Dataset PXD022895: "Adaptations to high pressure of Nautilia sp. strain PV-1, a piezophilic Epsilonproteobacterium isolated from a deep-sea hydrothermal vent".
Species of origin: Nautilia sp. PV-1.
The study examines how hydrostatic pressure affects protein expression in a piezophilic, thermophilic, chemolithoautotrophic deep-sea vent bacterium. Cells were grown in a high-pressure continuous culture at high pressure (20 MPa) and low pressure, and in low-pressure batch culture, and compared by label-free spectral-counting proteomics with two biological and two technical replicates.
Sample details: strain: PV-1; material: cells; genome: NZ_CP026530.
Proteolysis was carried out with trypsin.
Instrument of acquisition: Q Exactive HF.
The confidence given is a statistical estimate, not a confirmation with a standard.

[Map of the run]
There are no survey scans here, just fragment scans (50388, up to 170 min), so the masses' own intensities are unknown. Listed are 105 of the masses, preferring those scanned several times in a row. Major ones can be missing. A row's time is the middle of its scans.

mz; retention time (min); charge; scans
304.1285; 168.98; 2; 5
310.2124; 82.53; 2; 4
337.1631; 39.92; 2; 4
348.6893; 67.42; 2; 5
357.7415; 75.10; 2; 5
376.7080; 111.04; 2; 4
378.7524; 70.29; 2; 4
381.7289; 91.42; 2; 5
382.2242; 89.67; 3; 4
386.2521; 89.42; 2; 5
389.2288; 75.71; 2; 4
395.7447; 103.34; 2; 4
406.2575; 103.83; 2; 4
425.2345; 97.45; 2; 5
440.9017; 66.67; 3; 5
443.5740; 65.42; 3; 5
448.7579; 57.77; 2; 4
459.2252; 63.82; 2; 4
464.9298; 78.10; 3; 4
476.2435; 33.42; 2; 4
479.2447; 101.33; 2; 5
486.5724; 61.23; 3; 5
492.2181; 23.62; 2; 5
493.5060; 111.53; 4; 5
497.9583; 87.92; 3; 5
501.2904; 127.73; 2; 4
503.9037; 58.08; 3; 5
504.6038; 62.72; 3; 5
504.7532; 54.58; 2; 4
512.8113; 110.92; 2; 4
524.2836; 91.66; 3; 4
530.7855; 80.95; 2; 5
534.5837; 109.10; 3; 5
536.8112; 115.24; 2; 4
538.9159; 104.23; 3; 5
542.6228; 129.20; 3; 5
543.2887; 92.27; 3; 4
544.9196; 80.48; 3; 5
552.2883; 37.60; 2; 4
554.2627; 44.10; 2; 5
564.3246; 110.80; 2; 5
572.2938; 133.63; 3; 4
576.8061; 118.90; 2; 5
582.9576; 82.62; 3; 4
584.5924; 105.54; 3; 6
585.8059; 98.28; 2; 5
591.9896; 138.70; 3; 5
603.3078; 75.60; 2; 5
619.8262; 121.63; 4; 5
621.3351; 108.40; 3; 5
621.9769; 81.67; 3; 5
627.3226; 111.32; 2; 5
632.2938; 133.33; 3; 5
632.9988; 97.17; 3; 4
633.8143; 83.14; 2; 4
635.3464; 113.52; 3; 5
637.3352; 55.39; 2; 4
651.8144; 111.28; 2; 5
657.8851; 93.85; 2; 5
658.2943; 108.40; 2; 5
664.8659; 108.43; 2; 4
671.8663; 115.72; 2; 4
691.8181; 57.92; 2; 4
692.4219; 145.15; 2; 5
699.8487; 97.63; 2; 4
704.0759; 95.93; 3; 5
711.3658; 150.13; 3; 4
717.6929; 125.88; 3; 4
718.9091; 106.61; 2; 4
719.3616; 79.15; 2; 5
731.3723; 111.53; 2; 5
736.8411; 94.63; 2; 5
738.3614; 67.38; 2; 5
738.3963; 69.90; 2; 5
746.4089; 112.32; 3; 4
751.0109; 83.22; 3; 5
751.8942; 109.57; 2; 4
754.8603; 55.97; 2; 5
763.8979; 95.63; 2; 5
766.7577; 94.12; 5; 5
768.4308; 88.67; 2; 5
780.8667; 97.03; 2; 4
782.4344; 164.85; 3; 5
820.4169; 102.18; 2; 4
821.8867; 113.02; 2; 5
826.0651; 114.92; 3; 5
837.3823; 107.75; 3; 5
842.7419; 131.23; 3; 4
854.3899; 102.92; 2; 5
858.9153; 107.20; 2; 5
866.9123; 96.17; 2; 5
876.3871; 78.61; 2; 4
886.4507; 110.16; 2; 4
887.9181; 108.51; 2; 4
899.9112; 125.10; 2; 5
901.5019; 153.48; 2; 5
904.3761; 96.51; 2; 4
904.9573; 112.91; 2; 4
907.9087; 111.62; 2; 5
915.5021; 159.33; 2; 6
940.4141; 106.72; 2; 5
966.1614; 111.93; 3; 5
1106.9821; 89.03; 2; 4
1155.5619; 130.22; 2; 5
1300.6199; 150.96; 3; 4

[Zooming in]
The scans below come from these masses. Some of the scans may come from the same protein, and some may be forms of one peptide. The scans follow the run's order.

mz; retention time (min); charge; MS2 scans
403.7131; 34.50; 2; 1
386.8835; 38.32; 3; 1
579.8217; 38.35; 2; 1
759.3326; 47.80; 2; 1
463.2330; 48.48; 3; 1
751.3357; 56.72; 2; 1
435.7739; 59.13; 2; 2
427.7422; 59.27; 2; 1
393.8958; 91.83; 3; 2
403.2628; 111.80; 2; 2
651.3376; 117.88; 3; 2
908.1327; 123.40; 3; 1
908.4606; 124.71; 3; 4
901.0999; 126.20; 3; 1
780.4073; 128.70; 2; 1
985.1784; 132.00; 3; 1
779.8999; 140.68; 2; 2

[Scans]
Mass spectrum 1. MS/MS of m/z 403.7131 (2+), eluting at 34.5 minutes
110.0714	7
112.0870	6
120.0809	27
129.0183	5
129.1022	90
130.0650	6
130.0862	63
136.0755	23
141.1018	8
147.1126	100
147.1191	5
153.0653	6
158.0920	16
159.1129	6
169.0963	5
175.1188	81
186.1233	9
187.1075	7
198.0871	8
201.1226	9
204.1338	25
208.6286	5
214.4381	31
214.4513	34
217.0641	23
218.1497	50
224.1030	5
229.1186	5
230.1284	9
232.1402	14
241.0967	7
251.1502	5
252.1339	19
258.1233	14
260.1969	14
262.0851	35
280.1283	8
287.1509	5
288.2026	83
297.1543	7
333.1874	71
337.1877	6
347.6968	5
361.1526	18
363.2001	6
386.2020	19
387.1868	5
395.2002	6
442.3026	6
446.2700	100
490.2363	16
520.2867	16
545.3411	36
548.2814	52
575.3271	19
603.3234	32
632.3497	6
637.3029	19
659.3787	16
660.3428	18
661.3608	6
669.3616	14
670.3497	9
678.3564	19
Interpretation: M(ox)NVITGR
Certainty: near certain
Alternatives: none found
Protein: 3-isopropylmalate dehydratase small subunit (leuD, B9L5K2, Nautilia profundicola)
Annotation: [(112.0870, "R-NH3 immonium"), (158.0920, "y1-NH3"), (175.1188, "y1"), (198.0871, "b2-CH4SO"), (232.1402, "y2"), (262.0851, "b2"), (297.1543, "b3-CH4SO"), (333.1874, "y3"), (361.1526, "b3"), (395.2002, "precursor-NH3++"), (446.2700, "y4"), (545.3411, "y5"), (659.3787, "y6")]

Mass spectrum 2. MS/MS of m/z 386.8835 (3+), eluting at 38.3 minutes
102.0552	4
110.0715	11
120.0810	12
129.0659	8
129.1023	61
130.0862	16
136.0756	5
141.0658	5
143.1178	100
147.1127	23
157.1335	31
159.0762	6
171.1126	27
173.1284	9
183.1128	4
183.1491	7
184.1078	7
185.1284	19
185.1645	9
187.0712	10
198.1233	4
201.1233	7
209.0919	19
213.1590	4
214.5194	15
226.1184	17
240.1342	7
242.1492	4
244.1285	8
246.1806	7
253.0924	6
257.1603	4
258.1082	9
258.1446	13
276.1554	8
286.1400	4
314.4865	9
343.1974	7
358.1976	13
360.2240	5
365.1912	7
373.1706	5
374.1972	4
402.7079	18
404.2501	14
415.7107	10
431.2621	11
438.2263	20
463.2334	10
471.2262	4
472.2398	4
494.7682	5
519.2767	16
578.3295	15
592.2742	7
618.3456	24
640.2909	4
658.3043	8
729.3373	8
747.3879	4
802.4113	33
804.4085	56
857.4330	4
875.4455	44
Interpretation: AVIAGEVDKEK
Certainty: near certain
Alternatives: none found
Protein: Formyltetrahydrofolate deformylase (purU, B9L5K7, Nautilia profundicola)
Annotation: [(102.0552, "E immonium"), (129.0659, "internal AG"), (129.1023, "y1-H2O"), (130.0862, "y1-NH3"), (143.1178, "a2"), (147.1127, "y1"), (157.1335, "internal IA-CO"), (159.0762, "internal GE-CO"), (171.1126, "b2"), (185.1284, "internal IA"), (185.1645, "internal VI-CO"), (187.0712, "internal GE"), (213.1590, "internal VI"), (242.1492, "internal IAG"), (244.1285, "internal DK"), (258.1082, "internal AGE"), (258.1446, "y2-H2O"), (276.1554, "y2"), (286.1400, "internal GEV"), (343.1974, "internal VDK"), (365.1912, "y6-H2O++"), (373.1706, "internal DKE"), (374.1972, "y6++"), (402.7079, "y7++"), (404.2501, "y3"), (438.2263, "y8++"), (472.2398, "internal EVDK"), (494.7682, "y9++"), (519.2767, "y4"), (618.3456, "y5"), (747.3879, "y6"), (804.4085, "y7"), (857.4330, "y8-H2O"), (875.4455, "y8")]

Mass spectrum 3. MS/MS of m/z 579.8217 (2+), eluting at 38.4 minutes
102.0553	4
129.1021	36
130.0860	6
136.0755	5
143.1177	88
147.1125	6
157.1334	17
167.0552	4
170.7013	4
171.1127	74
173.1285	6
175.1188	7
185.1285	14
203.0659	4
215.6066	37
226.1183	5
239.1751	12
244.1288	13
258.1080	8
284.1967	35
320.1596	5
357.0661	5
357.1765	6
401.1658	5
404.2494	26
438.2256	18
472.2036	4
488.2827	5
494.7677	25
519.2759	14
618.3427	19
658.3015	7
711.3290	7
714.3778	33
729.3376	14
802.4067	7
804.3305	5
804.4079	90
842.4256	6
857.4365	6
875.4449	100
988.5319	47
Same neutral mass as scan 2, in a different charge state and at about the same time. The peaks in common include that scan's y1, y3, y4, y5, y7, y8, y8++ and y9++.
Interpretation: AVIAGEVDKEK
Certainty: near certain
Alternatives: none found
Protein: Formyltetrahydrofolate deformylase (purU, B9L5K7, Nautilia profundicola)
Annotation: [(102.0553, "E immonium"), (129.1021, "y1-H2O"), (130.0860, "y1-NH3"), (143.1177, "a2"), (147.1125, "y1"), (157.1334, "internal IA-CO"), (171.1127, "b2"), (185.1285, "internal IA"), (244.1288, "internal DK"), (258.1080, "internal AGE"), (284.1967, "b3"), (357.1765, "internal AGEV"), (401.1658, "internal GEVD"), (404.2494, "y3"), (438.2256, "y8++"), (494.7677, "y9++"), (519.2759, "y4"), (618.3427, "y5"), (804.4079, "y7"), (857.4365, "y8-H2O"), (875.4449, "y8"), (988.5319, "y9")]

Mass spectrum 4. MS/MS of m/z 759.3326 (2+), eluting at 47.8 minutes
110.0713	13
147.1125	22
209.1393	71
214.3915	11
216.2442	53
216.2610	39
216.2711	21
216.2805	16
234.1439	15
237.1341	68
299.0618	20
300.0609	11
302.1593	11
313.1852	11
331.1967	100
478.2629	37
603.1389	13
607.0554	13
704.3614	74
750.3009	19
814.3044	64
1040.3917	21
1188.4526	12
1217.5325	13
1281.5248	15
Interpretation: HVM(ox)EDADPEFPSK
Certainty: near certain
Alternatives: none found
Protein: 3-isopropylmalate dehydratase small subunit (leuD, B9L5K2, Nautilia profundicola)
Annotation: [(110.0713, "H immonium"), (147.1125, "y1"), (209.1393, "a2"), (234.1439, "y2"), (237.1341, "b2"), (313.1852, "y3-H2O"), (331.1967, "y3"), (478.2629, "y4"), (704.3614, "y6"), (750.3009, "b7-CH4SO"), (814.3044, "b7"), (1040.3917, "b9"), (1217.5325, "y11-CH4SO"), (1281.5248, "y11")]

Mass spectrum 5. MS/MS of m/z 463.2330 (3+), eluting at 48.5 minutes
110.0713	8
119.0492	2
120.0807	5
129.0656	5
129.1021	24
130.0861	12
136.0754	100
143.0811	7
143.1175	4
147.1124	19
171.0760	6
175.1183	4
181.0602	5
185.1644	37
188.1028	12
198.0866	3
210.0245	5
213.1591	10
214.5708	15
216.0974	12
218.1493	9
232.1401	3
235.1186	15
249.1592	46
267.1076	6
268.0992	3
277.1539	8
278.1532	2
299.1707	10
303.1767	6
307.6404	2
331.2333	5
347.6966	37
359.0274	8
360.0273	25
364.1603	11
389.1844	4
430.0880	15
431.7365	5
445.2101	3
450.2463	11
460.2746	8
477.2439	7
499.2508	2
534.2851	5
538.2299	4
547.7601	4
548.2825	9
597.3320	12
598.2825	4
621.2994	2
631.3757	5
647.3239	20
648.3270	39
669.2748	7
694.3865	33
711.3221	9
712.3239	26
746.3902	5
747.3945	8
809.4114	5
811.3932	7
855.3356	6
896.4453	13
Interpretation: YLNTSDPHELAK
Certainty: near certain
Alternatives: none found
Protein: 3-isopropylmalate dehydratase small subunit (leuD, B9L5K2, Nautilia profundicola)
Annotation: [(110.0713, "H immonium"), (129.1021, "y1-H2O"), (130.0861, "y1-NH3"), (136.0754, "Y immonium"), (147.1124, "y1"), (188.1028, "internal NT-CO"), (198.0866, "internal NT-H2O"), (216.0974, "internal NT"), (218.1493, "y2"), (235.1186, "internal PH"), (249.1592, "a2"), (267.1076, "internal HE"), (277.1539, "b2"), (299.1707, "y5++"), (331.2333, "y3"), (347.6966, "y6++"), (364.1603, "internal PHE"), (460.2746, "y4"), (477.2439, "internal PHEL"), (499.2508, "y9++"), (547.7601, "y10-NH3++"), (548.2825, "internal PHELA"), (597.3320, "y5"), (694.3865, "y6"), (809.4114, "y7"), (896.4453, "y8")]

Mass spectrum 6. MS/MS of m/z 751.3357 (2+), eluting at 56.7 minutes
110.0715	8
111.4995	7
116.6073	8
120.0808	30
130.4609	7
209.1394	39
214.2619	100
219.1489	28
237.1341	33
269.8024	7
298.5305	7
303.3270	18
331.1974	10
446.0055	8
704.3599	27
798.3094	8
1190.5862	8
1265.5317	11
Relative to scan 4, the neutral mass is about 15.99 Da lighter. The peaks in common include scan 4's b2, y3 and y6. Shifted by that mass: that scan's b7 to 798.3094, y11 to 1265.5317.
Interpretation: HVMEDADPEFPSK
Certainty: very likely
Alternatives: none found
Protein: 3-isopropylmalate dehydratase small subunit (leuD, B9L5K2, Nautilia profundicola)
Annotation: [(110.0715, "H immonium"), (120.0808, "F immonium"), (209.1394, "a2"), (237.1341, "b2"), (331.1974, "y3"), (704.3599, "y6"), (798.3094, "b7"), (1265.5317, "y11")]

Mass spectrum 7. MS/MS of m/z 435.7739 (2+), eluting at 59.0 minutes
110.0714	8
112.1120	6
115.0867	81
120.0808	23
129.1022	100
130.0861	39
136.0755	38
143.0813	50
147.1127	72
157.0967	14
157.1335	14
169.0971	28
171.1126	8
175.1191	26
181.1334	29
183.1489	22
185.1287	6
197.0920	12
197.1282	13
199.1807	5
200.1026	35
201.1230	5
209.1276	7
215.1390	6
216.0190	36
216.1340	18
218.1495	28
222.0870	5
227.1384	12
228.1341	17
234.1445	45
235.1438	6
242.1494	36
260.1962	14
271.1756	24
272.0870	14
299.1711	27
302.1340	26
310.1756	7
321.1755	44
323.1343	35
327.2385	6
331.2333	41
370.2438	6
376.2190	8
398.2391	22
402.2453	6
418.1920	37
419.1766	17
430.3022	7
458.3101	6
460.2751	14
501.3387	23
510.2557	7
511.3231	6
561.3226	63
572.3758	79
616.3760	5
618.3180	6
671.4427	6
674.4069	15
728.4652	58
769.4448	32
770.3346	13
Interpretation: AAGVAAVIAK
Certainty: near certain
Alternatives: none found
Protein: 3-isopropylmalate dehydratase small subunit (leuD, B9L5K2, Nautilia profundicola)
Annotation: [(115.0867, "a2"), (129.1022, "y1-H2O"), (130.0861, "y1-NH3"), (143.0813, "b2"), (147.1127, "y1"), (200.1026, "b3"), (201.1230, "y2-NH3"), (218.1495, "y2"), (228.1341, "internal AGV"), (242.1494, "internal VAA"), (271.1756, "a4"), (299.1711, "b4"), (331.2333, "y3"), (430.3022, "y4"), (501.3387, "y5"), (572.3758, "y6"), (671.4427, "y7"), (728.4652, "y8")]

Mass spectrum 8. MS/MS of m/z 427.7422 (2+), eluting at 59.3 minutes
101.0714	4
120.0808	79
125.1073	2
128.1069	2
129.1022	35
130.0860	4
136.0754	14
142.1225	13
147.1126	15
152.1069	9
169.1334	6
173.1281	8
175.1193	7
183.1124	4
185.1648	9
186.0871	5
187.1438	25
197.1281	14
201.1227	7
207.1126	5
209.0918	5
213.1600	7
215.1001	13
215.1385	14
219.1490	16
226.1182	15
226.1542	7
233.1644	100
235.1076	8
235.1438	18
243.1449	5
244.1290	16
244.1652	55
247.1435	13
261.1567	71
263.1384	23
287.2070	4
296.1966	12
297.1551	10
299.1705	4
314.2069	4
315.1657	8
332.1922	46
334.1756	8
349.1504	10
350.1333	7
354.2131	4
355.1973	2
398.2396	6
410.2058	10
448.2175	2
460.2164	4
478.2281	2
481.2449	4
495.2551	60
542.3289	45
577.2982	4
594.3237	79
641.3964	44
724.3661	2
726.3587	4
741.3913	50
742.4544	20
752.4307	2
Interpretation: IFVYANK
Certainty: near certain
Alternatives: none found
Protein: Formyltetrahydrofolate deformylase (purU, B9L5K7, Nautilia profundicola)
Annotation: [(120.0808, "F immonium"), (129.1022, "y1-H2O"), (130.0860, "y1-NH3"), (136.0754, "Y immonium"), (147.1126, "y1"), (186.0871, "internal AN"), (207.1126, "internal YA-CO"), (219.1490, "internal FV-CO"), (233.1644, "a2"), (235.1076, "internal YA"), (235.1438, "internal VY-CO"), (243.1449, "y2-H2O"), (244.1290, "y2-NH3"), (247.1435, "internal FV"), (261.1567, "b2"), (263.1384, "internal VY"), (315.1657, "y3-NH3"), (332.1922, "y3"), (334.1756, "internal VYA"), (349.1504, "internal YAN"), (410.2058, "internal FVY"), (448.2175, "internal VYAN"), (478.2281, "y4-NH3"), (481.2449, "internal FVYA"), (495.2551, "y4"), (577.2982, "y5-NH3"), (594.3237, "b5"), (724.3661, "y6-NH3"), (741.3913, "y6")]

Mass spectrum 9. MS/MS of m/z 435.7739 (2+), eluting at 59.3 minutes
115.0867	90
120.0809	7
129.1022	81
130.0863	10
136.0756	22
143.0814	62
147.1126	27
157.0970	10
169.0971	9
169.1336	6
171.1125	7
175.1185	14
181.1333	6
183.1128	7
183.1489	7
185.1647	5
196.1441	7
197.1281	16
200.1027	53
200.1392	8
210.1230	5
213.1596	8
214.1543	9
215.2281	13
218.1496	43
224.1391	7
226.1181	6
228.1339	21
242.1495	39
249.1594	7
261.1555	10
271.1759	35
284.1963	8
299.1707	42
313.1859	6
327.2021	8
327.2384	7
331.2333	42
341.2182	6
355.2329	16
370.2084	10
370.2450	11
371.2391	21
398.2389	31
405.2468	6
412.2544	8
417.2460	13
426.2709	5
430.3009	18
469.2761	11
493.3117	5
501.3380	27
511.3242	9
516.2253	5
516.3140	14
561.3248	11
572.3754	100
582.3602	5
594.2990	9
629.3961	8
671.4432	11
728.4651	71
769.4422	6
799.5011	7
Same precursor as scan 7 and at about the same time. Shared peaks include scan 7's y1, y2, y3, y4, y5, y6, y7 and y8.
Interpretation: AAGVAAVIAK
Certainty: near certain
Alternatives: none found
Protein: 3-isopropylmalate dehydratase small subunit (leuD, B9L5K2, Nautilia profundicola)
Annotation: [(115.0867, "a2"), (129.1022, "y1-H2O"), (130.0863, "y1-NH3"), (143.0814, "b2"), (147.1126, "y1"), (157.0970, "internal GV"), (171.1125, "internal VA"), (185.1647, "internal VI-CO"), (200.1027, "b3"), (200.1392, "y2-H2O"), (213.1596, "internal VI"), (218.1496, "y2"), (228.1339, "internal AGV"), (242.1495, "internal VAA"), (271.1759, "a4"), (284.1963, "internal AVI"), (299.1707, "b4"), (331.2333, "y3"), (341.2182, "internal VAAV"), (355.2329, "internal AAVI"), (370.2084, "b5"), (430.3009, "y4"), (501.3380, "y5"), (572.3754, "y6"), (671.4432, "y7"), (728.4651, "y8"), (799.5011, "y9")]

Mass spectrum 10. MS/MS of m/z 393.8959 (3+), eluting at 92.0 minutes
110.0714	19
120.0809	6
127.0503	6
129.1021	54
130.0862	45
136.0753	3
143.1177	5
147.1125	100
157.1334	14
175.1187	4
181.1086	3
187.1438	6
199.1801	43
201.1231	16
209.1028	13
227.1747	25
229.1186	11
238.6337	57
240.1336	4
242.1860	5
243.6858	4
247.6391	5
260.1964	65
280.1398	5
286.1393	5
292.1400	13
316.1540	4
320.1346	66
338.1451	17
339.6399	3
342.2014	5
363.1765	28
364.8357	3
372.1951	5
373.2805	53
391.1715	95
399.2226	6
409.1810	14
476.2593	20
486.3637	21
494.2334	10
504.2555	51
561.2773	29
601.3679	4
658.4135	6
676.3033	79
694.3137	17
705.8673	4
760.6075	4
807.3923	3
Interpretation: EAHALGDILIK
Certainty: near certain
Alternatives: none found
Protein: Formyltetrahydrofolate deformylase (purU, B9L5K7, Nautilia profundicola)
Annotation: [(110.0714, "H immonium"), (129.1021, "y1-H2O"), (130.0862, "y1-NH3"), (147.1125, "y1"), (181.1086, "internal AH-CO"), (187.1438, "y3++"), (199.1801, "internal IL-CO"), (201.1231, "internal DI-CO"), (209.1028, "internal AH"), (227.1747, "internal IL"), (229.1186, "internal DI"), (242.1860, "y2-H2O"), (243.6858, "y4++"), (260.1964, "y2"), (280.1398, "internal AHA"), (286.1393, "internal LGD"), (320.1346, "b3-H2O"), (338.1451, "b3"), (342.2014, "internal DIL"), (373.2805, "y3"), (391.1715, "b4-H2O"), (399.2226, "internal LGDI"), (409.1810, "b4"), (486.3637, "y4"), (504.2555, "b5-H2O"), (561.2773, "b6-H2O"), (658.4135, "y6"), (676.3033, "b7-H2O"), (694.3137, "b7"), (807.3923, "b8")]

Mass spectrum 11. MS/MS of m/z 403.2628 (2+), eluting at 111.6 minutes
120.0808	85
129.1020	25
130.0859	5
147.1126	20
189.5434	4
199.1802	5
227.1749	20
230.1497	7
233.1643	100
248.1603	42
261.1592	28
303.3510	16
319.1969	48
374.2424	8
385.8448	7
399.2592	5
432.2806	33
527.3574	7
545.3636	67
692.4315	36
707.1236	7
Interpretation: LFLLATK
Certainty: near certain
Alternatives: none found
Protein: Formyltetrahydrofolate deformylase (purU, B9L5K7, Nautilia profundicola)
Annotation: [(120.0808, "F immonium"), (129.1020, "y1-H2O"), (130.0859, "y1-NH3"), (147.1126, "y1"), (199.1802, "internal LL-CO"), (227.1749, "internal LL"), (230.1497, "y2-H2O"), (233.1643, "a2"), (248.1603, "y2"), (261.1592, "b2"), (319.1969, "y3"), (374.2424, "b3"), (399.2592, "internal LLAT"), (432.2806, "y4"), (527.3574, "y5-H2O"), (545.3636, "y5"), (692.4315, "y6")]

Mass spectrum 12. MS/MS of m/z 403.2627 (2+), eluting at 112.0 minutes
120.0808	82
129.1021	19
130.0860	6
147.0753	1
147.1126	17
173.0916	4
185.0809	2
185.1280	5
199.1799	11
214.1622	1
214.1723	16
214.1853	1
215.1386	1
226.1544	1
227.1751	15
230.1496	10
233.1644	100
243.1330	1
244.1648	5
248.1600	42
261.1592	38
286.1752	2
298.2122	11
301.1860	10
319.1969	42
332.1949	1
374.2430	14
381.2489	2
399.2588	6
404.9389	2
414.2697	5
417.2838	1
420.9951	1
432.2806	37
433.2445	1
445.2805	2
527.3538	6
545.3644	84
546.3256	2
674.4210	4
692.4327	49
The same precursor as scan 11 and at about the same time. Shared peaks include that scan's b2, b3, y1, y2, y3, y4, y5 and y6.
Interpretation: LFLLATK
Certainty: near certain
Alternatives: none found
Protein: Formyltetrahydrofolate deformylase (purU, B9L5K7, Nautilia profundicola)
Annotation: [(120.0808, "F immonium"), (129.1021, "y1-H2O"), (130.0860, "y1-NH3"), (147.1126, "y1"), (173.0916, "internal AT"), (185.1280, "internal LA"), (199.1799, "internal LL-CO"), (227.1751, "internal LL"), (230.1496, "y2-H2O"), (233.1644, "a2"), (248.1600, "y2"), (261.1592, "b2"), (286.1752, "internal LAT"), (298.2122, "internal LLA"), (301.1860, "y3-H2O"), (319.1969, "y3"), (374.2430, "b3"), (399.2588, "internal LLAT"), (414.2697, "y4-H2O"), (432.2806, "y4"), (445.2805, "internal FLLA"), (527.3538, "y5-H2O"), (545.3644, "y5"), (674.4210, "y6-H2O"), (692.4327, "y6")]

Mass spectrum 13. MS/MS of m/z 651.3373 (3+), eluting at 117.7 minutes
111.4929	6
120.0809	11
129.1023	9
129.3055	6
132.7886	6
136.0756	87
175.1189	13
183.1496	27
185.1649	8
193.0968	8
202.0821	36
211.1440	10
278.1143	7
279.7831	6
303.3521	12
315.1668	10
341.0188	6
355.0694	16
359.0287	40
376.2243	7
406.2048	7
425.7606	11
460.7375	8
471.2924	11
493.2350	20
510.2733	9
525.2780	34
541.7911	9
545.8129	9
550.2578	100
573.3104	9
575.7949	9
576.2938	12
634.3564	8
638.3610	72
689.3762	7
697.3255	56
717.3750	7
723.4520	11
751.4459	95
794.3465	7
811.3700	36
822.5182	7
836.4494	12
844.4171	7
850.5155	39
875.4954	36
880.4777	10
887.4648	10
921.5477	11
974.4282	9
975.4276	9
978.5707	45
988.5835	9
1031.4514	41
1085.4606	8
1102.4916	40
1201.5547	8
Interpretation: VRPGDIIVAGYNFGSGSSR
Certainty: near certain
Alternatives: none found
Protein: 3-isopropylmalate dehydratase small subunit (leuD, B9L5K2, Nautilia profundicola)
Annotation: [(120.0809, "b2-NH3++"), (136.0756, "Y immonium"), (175.1189, "y1"), (202.0821, "internal GSG"), (278.1143, "internal YN"), (376.2243, "b7++"), (406.2048, "y4"), (425.7606, "b8++"), (493.2350, "y5"), (525.2780, "b5"), (550.2578, "y6"), (638.3610, "b6"), (697.3255, "y7"), (723.4520, "a7"), (751.4459, "b7"), (794.3465, "y8-NH3"), (811.3700, "y8"), (822.5182, "a8"), (850.5155, "b8"), (921.5477, "b9"), (974.4282, "y9"), (975.4276, "y9 M+1"), (978.5707, "b10"), (1031.4514, "y10"), (1085.4606, "y11-NH3"), (1102.4916, "y11"), (1201.5547, "y12")]

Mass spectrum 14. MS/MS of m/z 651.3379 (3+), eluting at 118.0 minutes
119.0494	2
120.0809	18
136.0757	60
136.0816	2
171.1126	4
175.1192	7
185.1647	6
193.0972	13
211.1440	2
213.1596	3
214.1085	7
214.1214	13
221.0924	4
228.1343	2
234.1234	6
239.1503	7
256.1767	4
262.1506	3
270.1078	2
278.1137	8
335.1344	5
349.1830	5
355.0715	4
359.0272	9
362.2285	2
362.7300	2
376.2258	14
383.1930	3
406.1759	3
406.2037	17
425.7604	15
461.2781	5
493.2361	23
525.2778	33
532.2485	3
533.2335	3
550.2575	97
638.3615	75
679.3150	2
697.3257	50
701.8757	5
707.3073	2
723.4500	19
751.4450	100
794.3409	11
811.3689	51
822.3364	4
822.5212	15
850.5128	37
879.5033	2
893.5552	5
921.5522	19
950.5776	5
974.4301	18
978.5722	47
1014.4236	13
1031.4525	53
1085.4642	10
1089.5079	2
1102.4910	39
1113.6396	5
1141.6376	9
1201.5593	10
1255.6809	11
Same precursor as scan 13 and at about the same time. Shared peaks include scan 13's y5, y6, y7, y8, y9, y10, y11 and y12.
Interpretation: VRPGDIIVAGYNFGSGSSR
Certainty: near certain
Alternatives: none found
Protein: 3-isopropylmalate dehydratase small subunit (leuD, B9L5K2, Nautilia profundicola)
Annotation: [(120.0809, "b2-NH3++"), (136.0757, "Y immonium"), (171.1126, "internal VA"), (175.1192, "y1"), (185.1647, "internal IV-CO"), (193.0972, "internal GY-CO"), (213.1596, "internal IV"), (221.0924, "internal GY"), (228.1343, "internal VAG"), (239.1503, "b2-NH3"), (256.1767, "b2"), (262.1506, "y2"), (270.1078, "internal PGD"), (278.1137, "internal YN"), (335.1344, "internal GYN"), (349.1830, "y3"), (376.2258, "b7++"), (383.1930, "internal PGDI"), (406.2037, "y4"), (425.7604, "b8++"), (461.2781, "b9++"), (493.2361, "y5"), (525.2778, "b5"), (532.2485, "y6-H2O"), (533.2335, "y6-NH3"), (550.2575, "y6"), (638.3615, "b6"), (679.3150, "y7-H2O"), (697.3257, "y7"), (701.8757, "b13++"), (723.4500, "a7"), (751.4450, "b7"), (794.3409, "y8-NH3"), (811.3689, "y8"), (822.5212, "a8"), (850.5128, "b8"), (893.5552, "a9"), (921.5522, "b9"), (950.5776, "a10"), (974.4301, "y9"), (978.5722, "b10"), (1014.4236, "y10-NH3"), (1031.4525, "y10"), (1085.4642, "y11-NH3"), (1102.4910, "y11"), (1113.6396, "a11"), (1141.6376, "b11"), (1201.5593, "y12"), (1255.6809, "b12")]

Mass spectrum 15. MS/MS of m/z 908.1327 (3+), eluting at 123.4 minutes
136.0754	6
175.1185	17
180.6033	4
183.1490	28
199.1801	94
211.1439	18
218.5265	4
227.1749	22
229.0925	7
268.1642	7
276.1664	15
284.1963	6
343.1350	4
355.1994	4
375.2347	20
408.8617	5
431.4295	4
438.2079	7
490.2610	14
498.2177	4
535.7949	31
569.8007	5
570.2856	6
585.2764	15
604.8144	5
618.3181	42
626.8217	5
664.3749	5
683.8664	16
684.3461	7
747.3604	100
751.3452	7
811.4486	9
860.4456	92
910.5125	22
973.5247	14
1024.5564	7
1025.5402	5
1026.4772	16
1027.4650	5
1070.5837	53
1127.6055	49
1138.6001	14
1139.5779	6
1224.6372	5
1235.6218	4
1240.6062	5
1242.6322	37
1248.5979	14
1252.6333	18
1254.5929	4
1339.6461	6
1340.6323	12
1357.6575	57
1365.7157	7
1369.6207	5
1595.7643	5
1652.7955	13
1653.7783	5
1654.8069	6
Interpretation: IIGATAHFVNNNLDDGPIIEQDVTR
Certainty: near certain
Alternatives: none found
Protein: Formyltetrahydrofolate deformylase (purU, B9L5K7, Nautilia profundicola)
Annotation: [(175.1185, "y1"), (183.1490, "internal PI-CO"), (199.1801, "a2"), (211.1439, "internal PI"), (227.1749, "b2"), (229.0925, "internal NN"), (268.1642, "internal GPI"), (276.1664, "y2"), (284.1963, "b3"), (343.1350, "internal NNN"), (375.2347, "y3"), (490.2610, "y4"), (535.7949, "y9++"), (569.8007, "b11++"), (618.3181, "y5"), (626.8217, "b12++"), (664.3749, "b7"), (747.3604, "y6"), (811.4486, "b8"), (860.4456, "y7"), (910.5125, "b9"), (973.5247, "y8"), (1024.5564, "b10"), (1070.5837, "y9"), (1127.6055, "y10"), (1138.6001, "b11"), (1235.6218, "b12-NH3"), (1242.6322, "y11"), (1248.5979, "y23++"), (1252.6333, "b12"), (1339.6461, "y12-H2O"), (1340.6323, "y12-NH3"), (1357.6575, "y12"), (1365.7157, "b13"), (1595.7643, "b15"), (1652.7955, "b16")]

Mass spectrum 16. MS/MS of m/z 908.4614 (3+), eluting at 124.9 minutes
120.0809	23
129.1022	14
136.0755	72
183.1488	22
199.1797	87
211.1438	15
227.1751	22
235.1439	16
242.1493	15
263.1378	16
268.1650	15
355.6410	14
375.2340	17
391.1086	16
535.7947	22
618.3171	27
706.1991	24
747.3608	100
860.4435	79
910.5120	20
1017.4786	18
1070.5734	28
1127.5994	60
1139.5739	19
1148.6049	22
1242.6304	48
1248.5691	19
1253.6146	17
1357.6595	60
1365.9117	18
Against scan 15, the neutral mass is about 0.99 Da heavier. The peaks in common include that scan's y5, y6, y7, y9, y9++, y10, y11 and y12. Shifted by that mass: that scan's b11 to 1139.5739, b12 to 1253.6146.
Interpretation: IIGATAHFVNN(deam)NLDDGPIIEQDVTR
Certainty: toss-up
Alternatives: IIGATAHFVN(deam)NNLDDGPIIEQDVTR (long shot); IIGATAHFVNNN(deam)LDDGPIIEQDVTR (long shot)
Protein: Formyltetrahydrofolate deformylase (purU, B9L5K7, Nautilia profundicola)
Annotation (first sequence): [(120.0809, "F immonium"), (183.1488, "internal PI-CO"), (199.1797, "a2"), (211.1438, "internal PI"), (227.1751, "b2"), (242.1493, "internal IGA"), (268.1650, "internal GPI"), (375.2340, "y3"), (535.7947, "y9++"), (618.3171, "y5"), (747.3608, "y6"), (860.4435, "y7"), (910.5120, "b9"), (1070.5734, "y9"), (1127.5994, "y10"), (1139.5739, "b11"), (1242.6304, "y11"), (1253.6146, "b12"), (1357.6595, "y12")]

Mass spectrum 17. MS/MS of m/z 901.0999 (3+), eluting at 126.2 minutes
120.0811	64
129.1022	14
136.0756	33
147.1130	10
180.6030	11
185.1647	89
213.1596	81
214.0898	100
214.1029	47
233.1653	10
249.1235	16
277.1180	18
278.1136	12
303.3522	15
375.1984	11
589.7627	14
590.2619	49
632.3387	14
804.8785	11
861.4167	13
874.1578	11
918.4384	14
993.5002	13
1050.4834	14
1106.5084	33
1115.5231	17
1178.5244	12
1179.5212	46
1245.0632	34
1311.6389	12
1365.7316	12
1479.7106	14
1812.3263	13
Interpretation: VLFENDFNIETQQEFVDKENNK with an M+1 precursor
Certainty: very likely
Alternatives: none found
Protein: Formyltetrahydrofolate deformylase (purU, B9L5K7, Nautilia profundicola)
Annotation: [(120.0811, "F immonium"), (129.1022, "y1-H2O"), (147.1130, "y1"), (185.1647, "a2"), (213.1596, "b2"), (249.1235, "internal FE-CO"), (277.1180, "internal FE"), (375.1984, "y3"), (632.3387, "y5"), (804.8785, "y13++"), (861.4167, "y14++"), (918.4384, "y15++"), (993.5002, "y8"), (1106.5084, "y18++"), (1479.7106, "y12")]

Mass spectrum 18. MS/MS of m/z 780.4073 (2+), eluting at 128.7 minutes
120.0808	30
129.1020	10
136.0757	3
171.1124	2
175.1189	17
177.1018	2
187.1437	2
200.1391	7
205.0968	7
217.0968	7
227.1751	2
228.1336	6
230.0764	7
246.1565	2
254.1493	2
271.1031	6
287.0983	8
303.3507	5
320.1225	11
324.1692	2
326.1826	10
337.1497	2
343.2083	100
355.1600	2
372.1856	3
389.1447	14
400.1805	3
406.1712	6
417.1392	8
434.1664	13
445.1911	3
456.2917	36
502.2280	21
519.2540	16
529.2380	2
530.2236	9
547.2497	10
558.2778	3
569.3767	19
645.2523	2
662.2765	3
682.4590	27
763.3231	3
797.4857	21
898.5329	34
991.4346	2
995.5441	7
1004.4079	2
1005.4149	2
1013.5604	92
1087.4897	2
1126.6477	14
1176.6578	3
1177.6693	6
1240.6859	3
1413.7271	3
Interpretation: FGDNIDTDLIIPAR
Certainty: near certain
Alternatives: none found
Protein: 3-isopropylmalate dehydratase small subunit (leuD, B9L5K2, Nautilia profundicola)
Annotation: [(120.0808, "F immonium"), (175.1189, "y1"), (177.1018, "a2"), (200.1391, "internal NI-CO"), (205.0968, "b2"), (227.1751, "internal LI"), (228.1336, "internal NI"), (230.0764, "internal DN"), (246.1565, "y2"), (287.0983, "internal GDN"), (320.1225, "b3"), (326.1826, "y3-NH3"), (343.2083, "y3"), (400.1805, "internal GDNI"), (406.1712, "a4"), (417.1392, "b4-NH3"), (434.1664, "b4"), (445.1911, "internal IDTD"), (456.2917, "y4"), (519.2540, "a5"), (529.2380, "b5-H2O"), (530.2236, "b5-NH3"), (547.2497, "b5"), (569.3767, "y5"), (645.2523, "b6-NH3"), (662.2765, "b6"), (682.4590, "y6"), (763.3231, "b7"), (797.4857, "y7"), (898.5329, "y8"), (991.4346, "b9"), (995.5441, "y9-H2O"), (1013.5604, "y9"), (1087.4897, "b10-NH3"), (1126.6477, "y10"), (1240.6859, "y11")]

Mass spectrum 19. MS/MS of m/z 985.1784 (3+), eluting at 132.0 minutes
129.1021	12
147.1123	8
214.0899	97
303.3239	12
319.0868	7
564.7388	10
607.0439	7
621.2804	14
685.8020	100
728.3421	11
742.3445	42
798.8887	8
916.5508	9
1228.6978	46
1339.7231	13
Interpretation: SRVEHENEM(ox)LEIIKPTNPDFIILAK with an M+1 precursor
Certainty: likely
Alternatives: SRVEHENEM(ox)LEIIKPTN(deam)PDFIILAK (long shot)
The 1 Da shift has two readings: isotope or deamidation.
Protein: Formyltetrahydrofolate deformylase (purU, B9L5K7, Nautilia profundicola)
Annotation (first sequence): [(129.1021, "y1-H2O"), (147.1123, "y1"), (564.7388, "b9++"), (621.2804, "b10++"), (685.8020, "b11++"), (742.3445, "b12++"), (798.8887, "b13++"), (916.5508, "y8"), (1228.6978, "y11")]

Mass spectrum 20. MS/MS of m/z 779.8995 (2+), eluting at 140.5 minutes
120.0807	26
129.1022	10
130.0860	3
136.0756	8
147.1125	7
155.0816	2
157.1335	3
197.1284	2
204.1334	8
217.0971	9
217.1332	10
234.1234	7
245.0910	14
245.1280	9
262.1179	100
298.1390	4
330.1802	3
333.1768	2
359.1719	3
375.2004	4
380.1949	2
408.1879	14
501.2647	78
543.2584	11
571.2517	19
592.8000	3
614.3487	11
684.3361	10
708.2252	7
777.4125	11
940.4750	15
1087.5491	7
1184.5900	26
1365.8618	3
Interpretation: FNIPFYYIPAEGK
Certainty: near certain
Alternatives: none found
Protein: Formyltetrahydrofolate deformylase (purU, B9L5K7, Nautilia profundicola)
Annotation: [(120.0807, "F immonium"), (129.1022, "y1-H2O"), (130.0860, "y1-NH3"), (136.0756, "Y immonium"), (147.1125, "y1"), (204.1334, "y2"), (217.1332, "internal PF-CO"), (234.1234, "a2"), (245.0910, "b2-NH3"), (245.1280, "internal PF"), (262.1179, "b2"), (298.1390, "internal PAE"), (333.1768, "y3"), (375.2004, "b3"), (408.1879, "internal PFY"), (501.2647, "y5"), (571.2517, "internal PFYY"), (592.8000, "y10++"), (614.3487, "y6"), (684.3361, "internal PFYYI"), (777.4125, "y7"), (940.4750, "y8"), (1087.5491, "y9"), (1184.5900, "y10")]

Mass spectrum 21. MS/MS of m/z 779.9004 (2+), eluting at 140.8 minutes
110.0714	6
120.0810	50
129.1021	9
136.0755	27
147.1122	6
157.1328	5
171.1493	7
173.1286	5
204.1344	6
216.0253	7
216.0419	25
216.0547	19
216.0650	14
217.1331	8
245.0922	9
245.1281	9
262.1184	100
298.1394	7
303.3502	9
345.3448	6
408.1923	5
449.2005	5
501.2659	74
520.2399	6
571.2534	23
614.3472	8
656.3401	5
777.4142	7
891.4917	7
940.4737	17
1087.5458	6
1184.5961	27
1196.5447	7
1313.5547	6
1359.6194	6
Same precursor as scan 20 and at about the same time. Shared peaks include that scan's y1, y2, y5, y6, y7, y8, y9 and y10.
Interpretation: FNIPFYYIPAEGK
Certainty: near certain
Alternatives: none found
Protein: Formyltetrahydrofolate deformylase (purU, B9L5K7, Nautilia profundicola)
Annotation: [(120.0810, "F immonium"), (129.1021, "y1-H2O"), (136.0755, "Y immonium"), (147.1122, "y1"), (204.1344, "y2"), (217.1331, "internal PF-CO"), (245.0922, "b2-NH3"), (245.1281, "internal PF"), (262.1184, "b2"), (298.1394, "internal PAE"), (408.1923, "internal PFY"), (501.2659, "y5"), (571.2534, "internal PFYY"), (614.3472, "y6"), (777.4142, "y7"), (940.4737, "y8"), (1087.5458, "y9"), (1184.5961, "y10")]

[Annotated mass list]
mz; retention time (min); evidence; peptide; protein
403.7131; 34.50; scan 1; M(ox)NVITGR; leuD
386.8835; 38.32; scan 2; AVIAGEVDKEK; purU
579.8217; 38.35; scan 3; AVIAGEVDKEK; purU
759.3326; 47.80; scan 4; HVM(ox)EDADPEFPSK; leuD
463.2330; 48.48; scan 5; YLNTSDPHELAK; leuD
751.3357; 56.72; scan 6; HVMEDADPEFPSK; leuD
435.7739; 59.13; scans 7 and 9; AAGVAAVIAK; leuD
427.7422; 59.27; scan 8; IFVYANK; purU
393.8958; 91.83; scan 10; EAHALGDILIK; purU
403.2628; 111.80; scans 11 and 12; LFLLATK; purU
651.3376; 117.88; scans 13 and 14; VRPGDIIVAGYNFGSGSSR; leuD
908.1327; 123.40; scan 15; IIGATAHFVNNNLDDGPIIEQDVTR; purU
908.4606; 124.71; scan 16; IIGATAHFVNN(deam)NLDDGPIIEQDVTR (uncertain); purU
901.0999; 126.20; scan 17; VLFENDFNIETQQEFVDKENNK with an M+1 precursor; purU
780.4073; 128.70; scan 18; FGDNIDTDLIIPAR; leuD
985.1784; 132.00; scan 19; SRVEHENEM(ox)LEIIKPTNPDFIILAK with an M+1 precursor (uncertain); purU
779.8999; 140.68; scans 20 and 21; FNIPFYYIPAEGK; purU

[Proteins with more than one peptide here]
- Scans 1, 4, 5, 6, 7, 9, 13, 14 and 18: 6 peptides of 3-isopropylmalate dehydratase small subunit (leuD, B9L5K2, Nautilia profundicola). These scans cover residues 1-7, 11-68 and 77-86 of its 166 residues.
- Scans 2, 3, 8, 10, 11, 12, 15, 16, 17, 19, 20 and 21: 8 peptides of Formyltetrahydrofolate deformylase (purU, B9L5K7, Nautilia profundicola). These scans cover residues 22-43, 48-58, 82-99, 126-163, 207-231 and 265-271 of its 275 residues.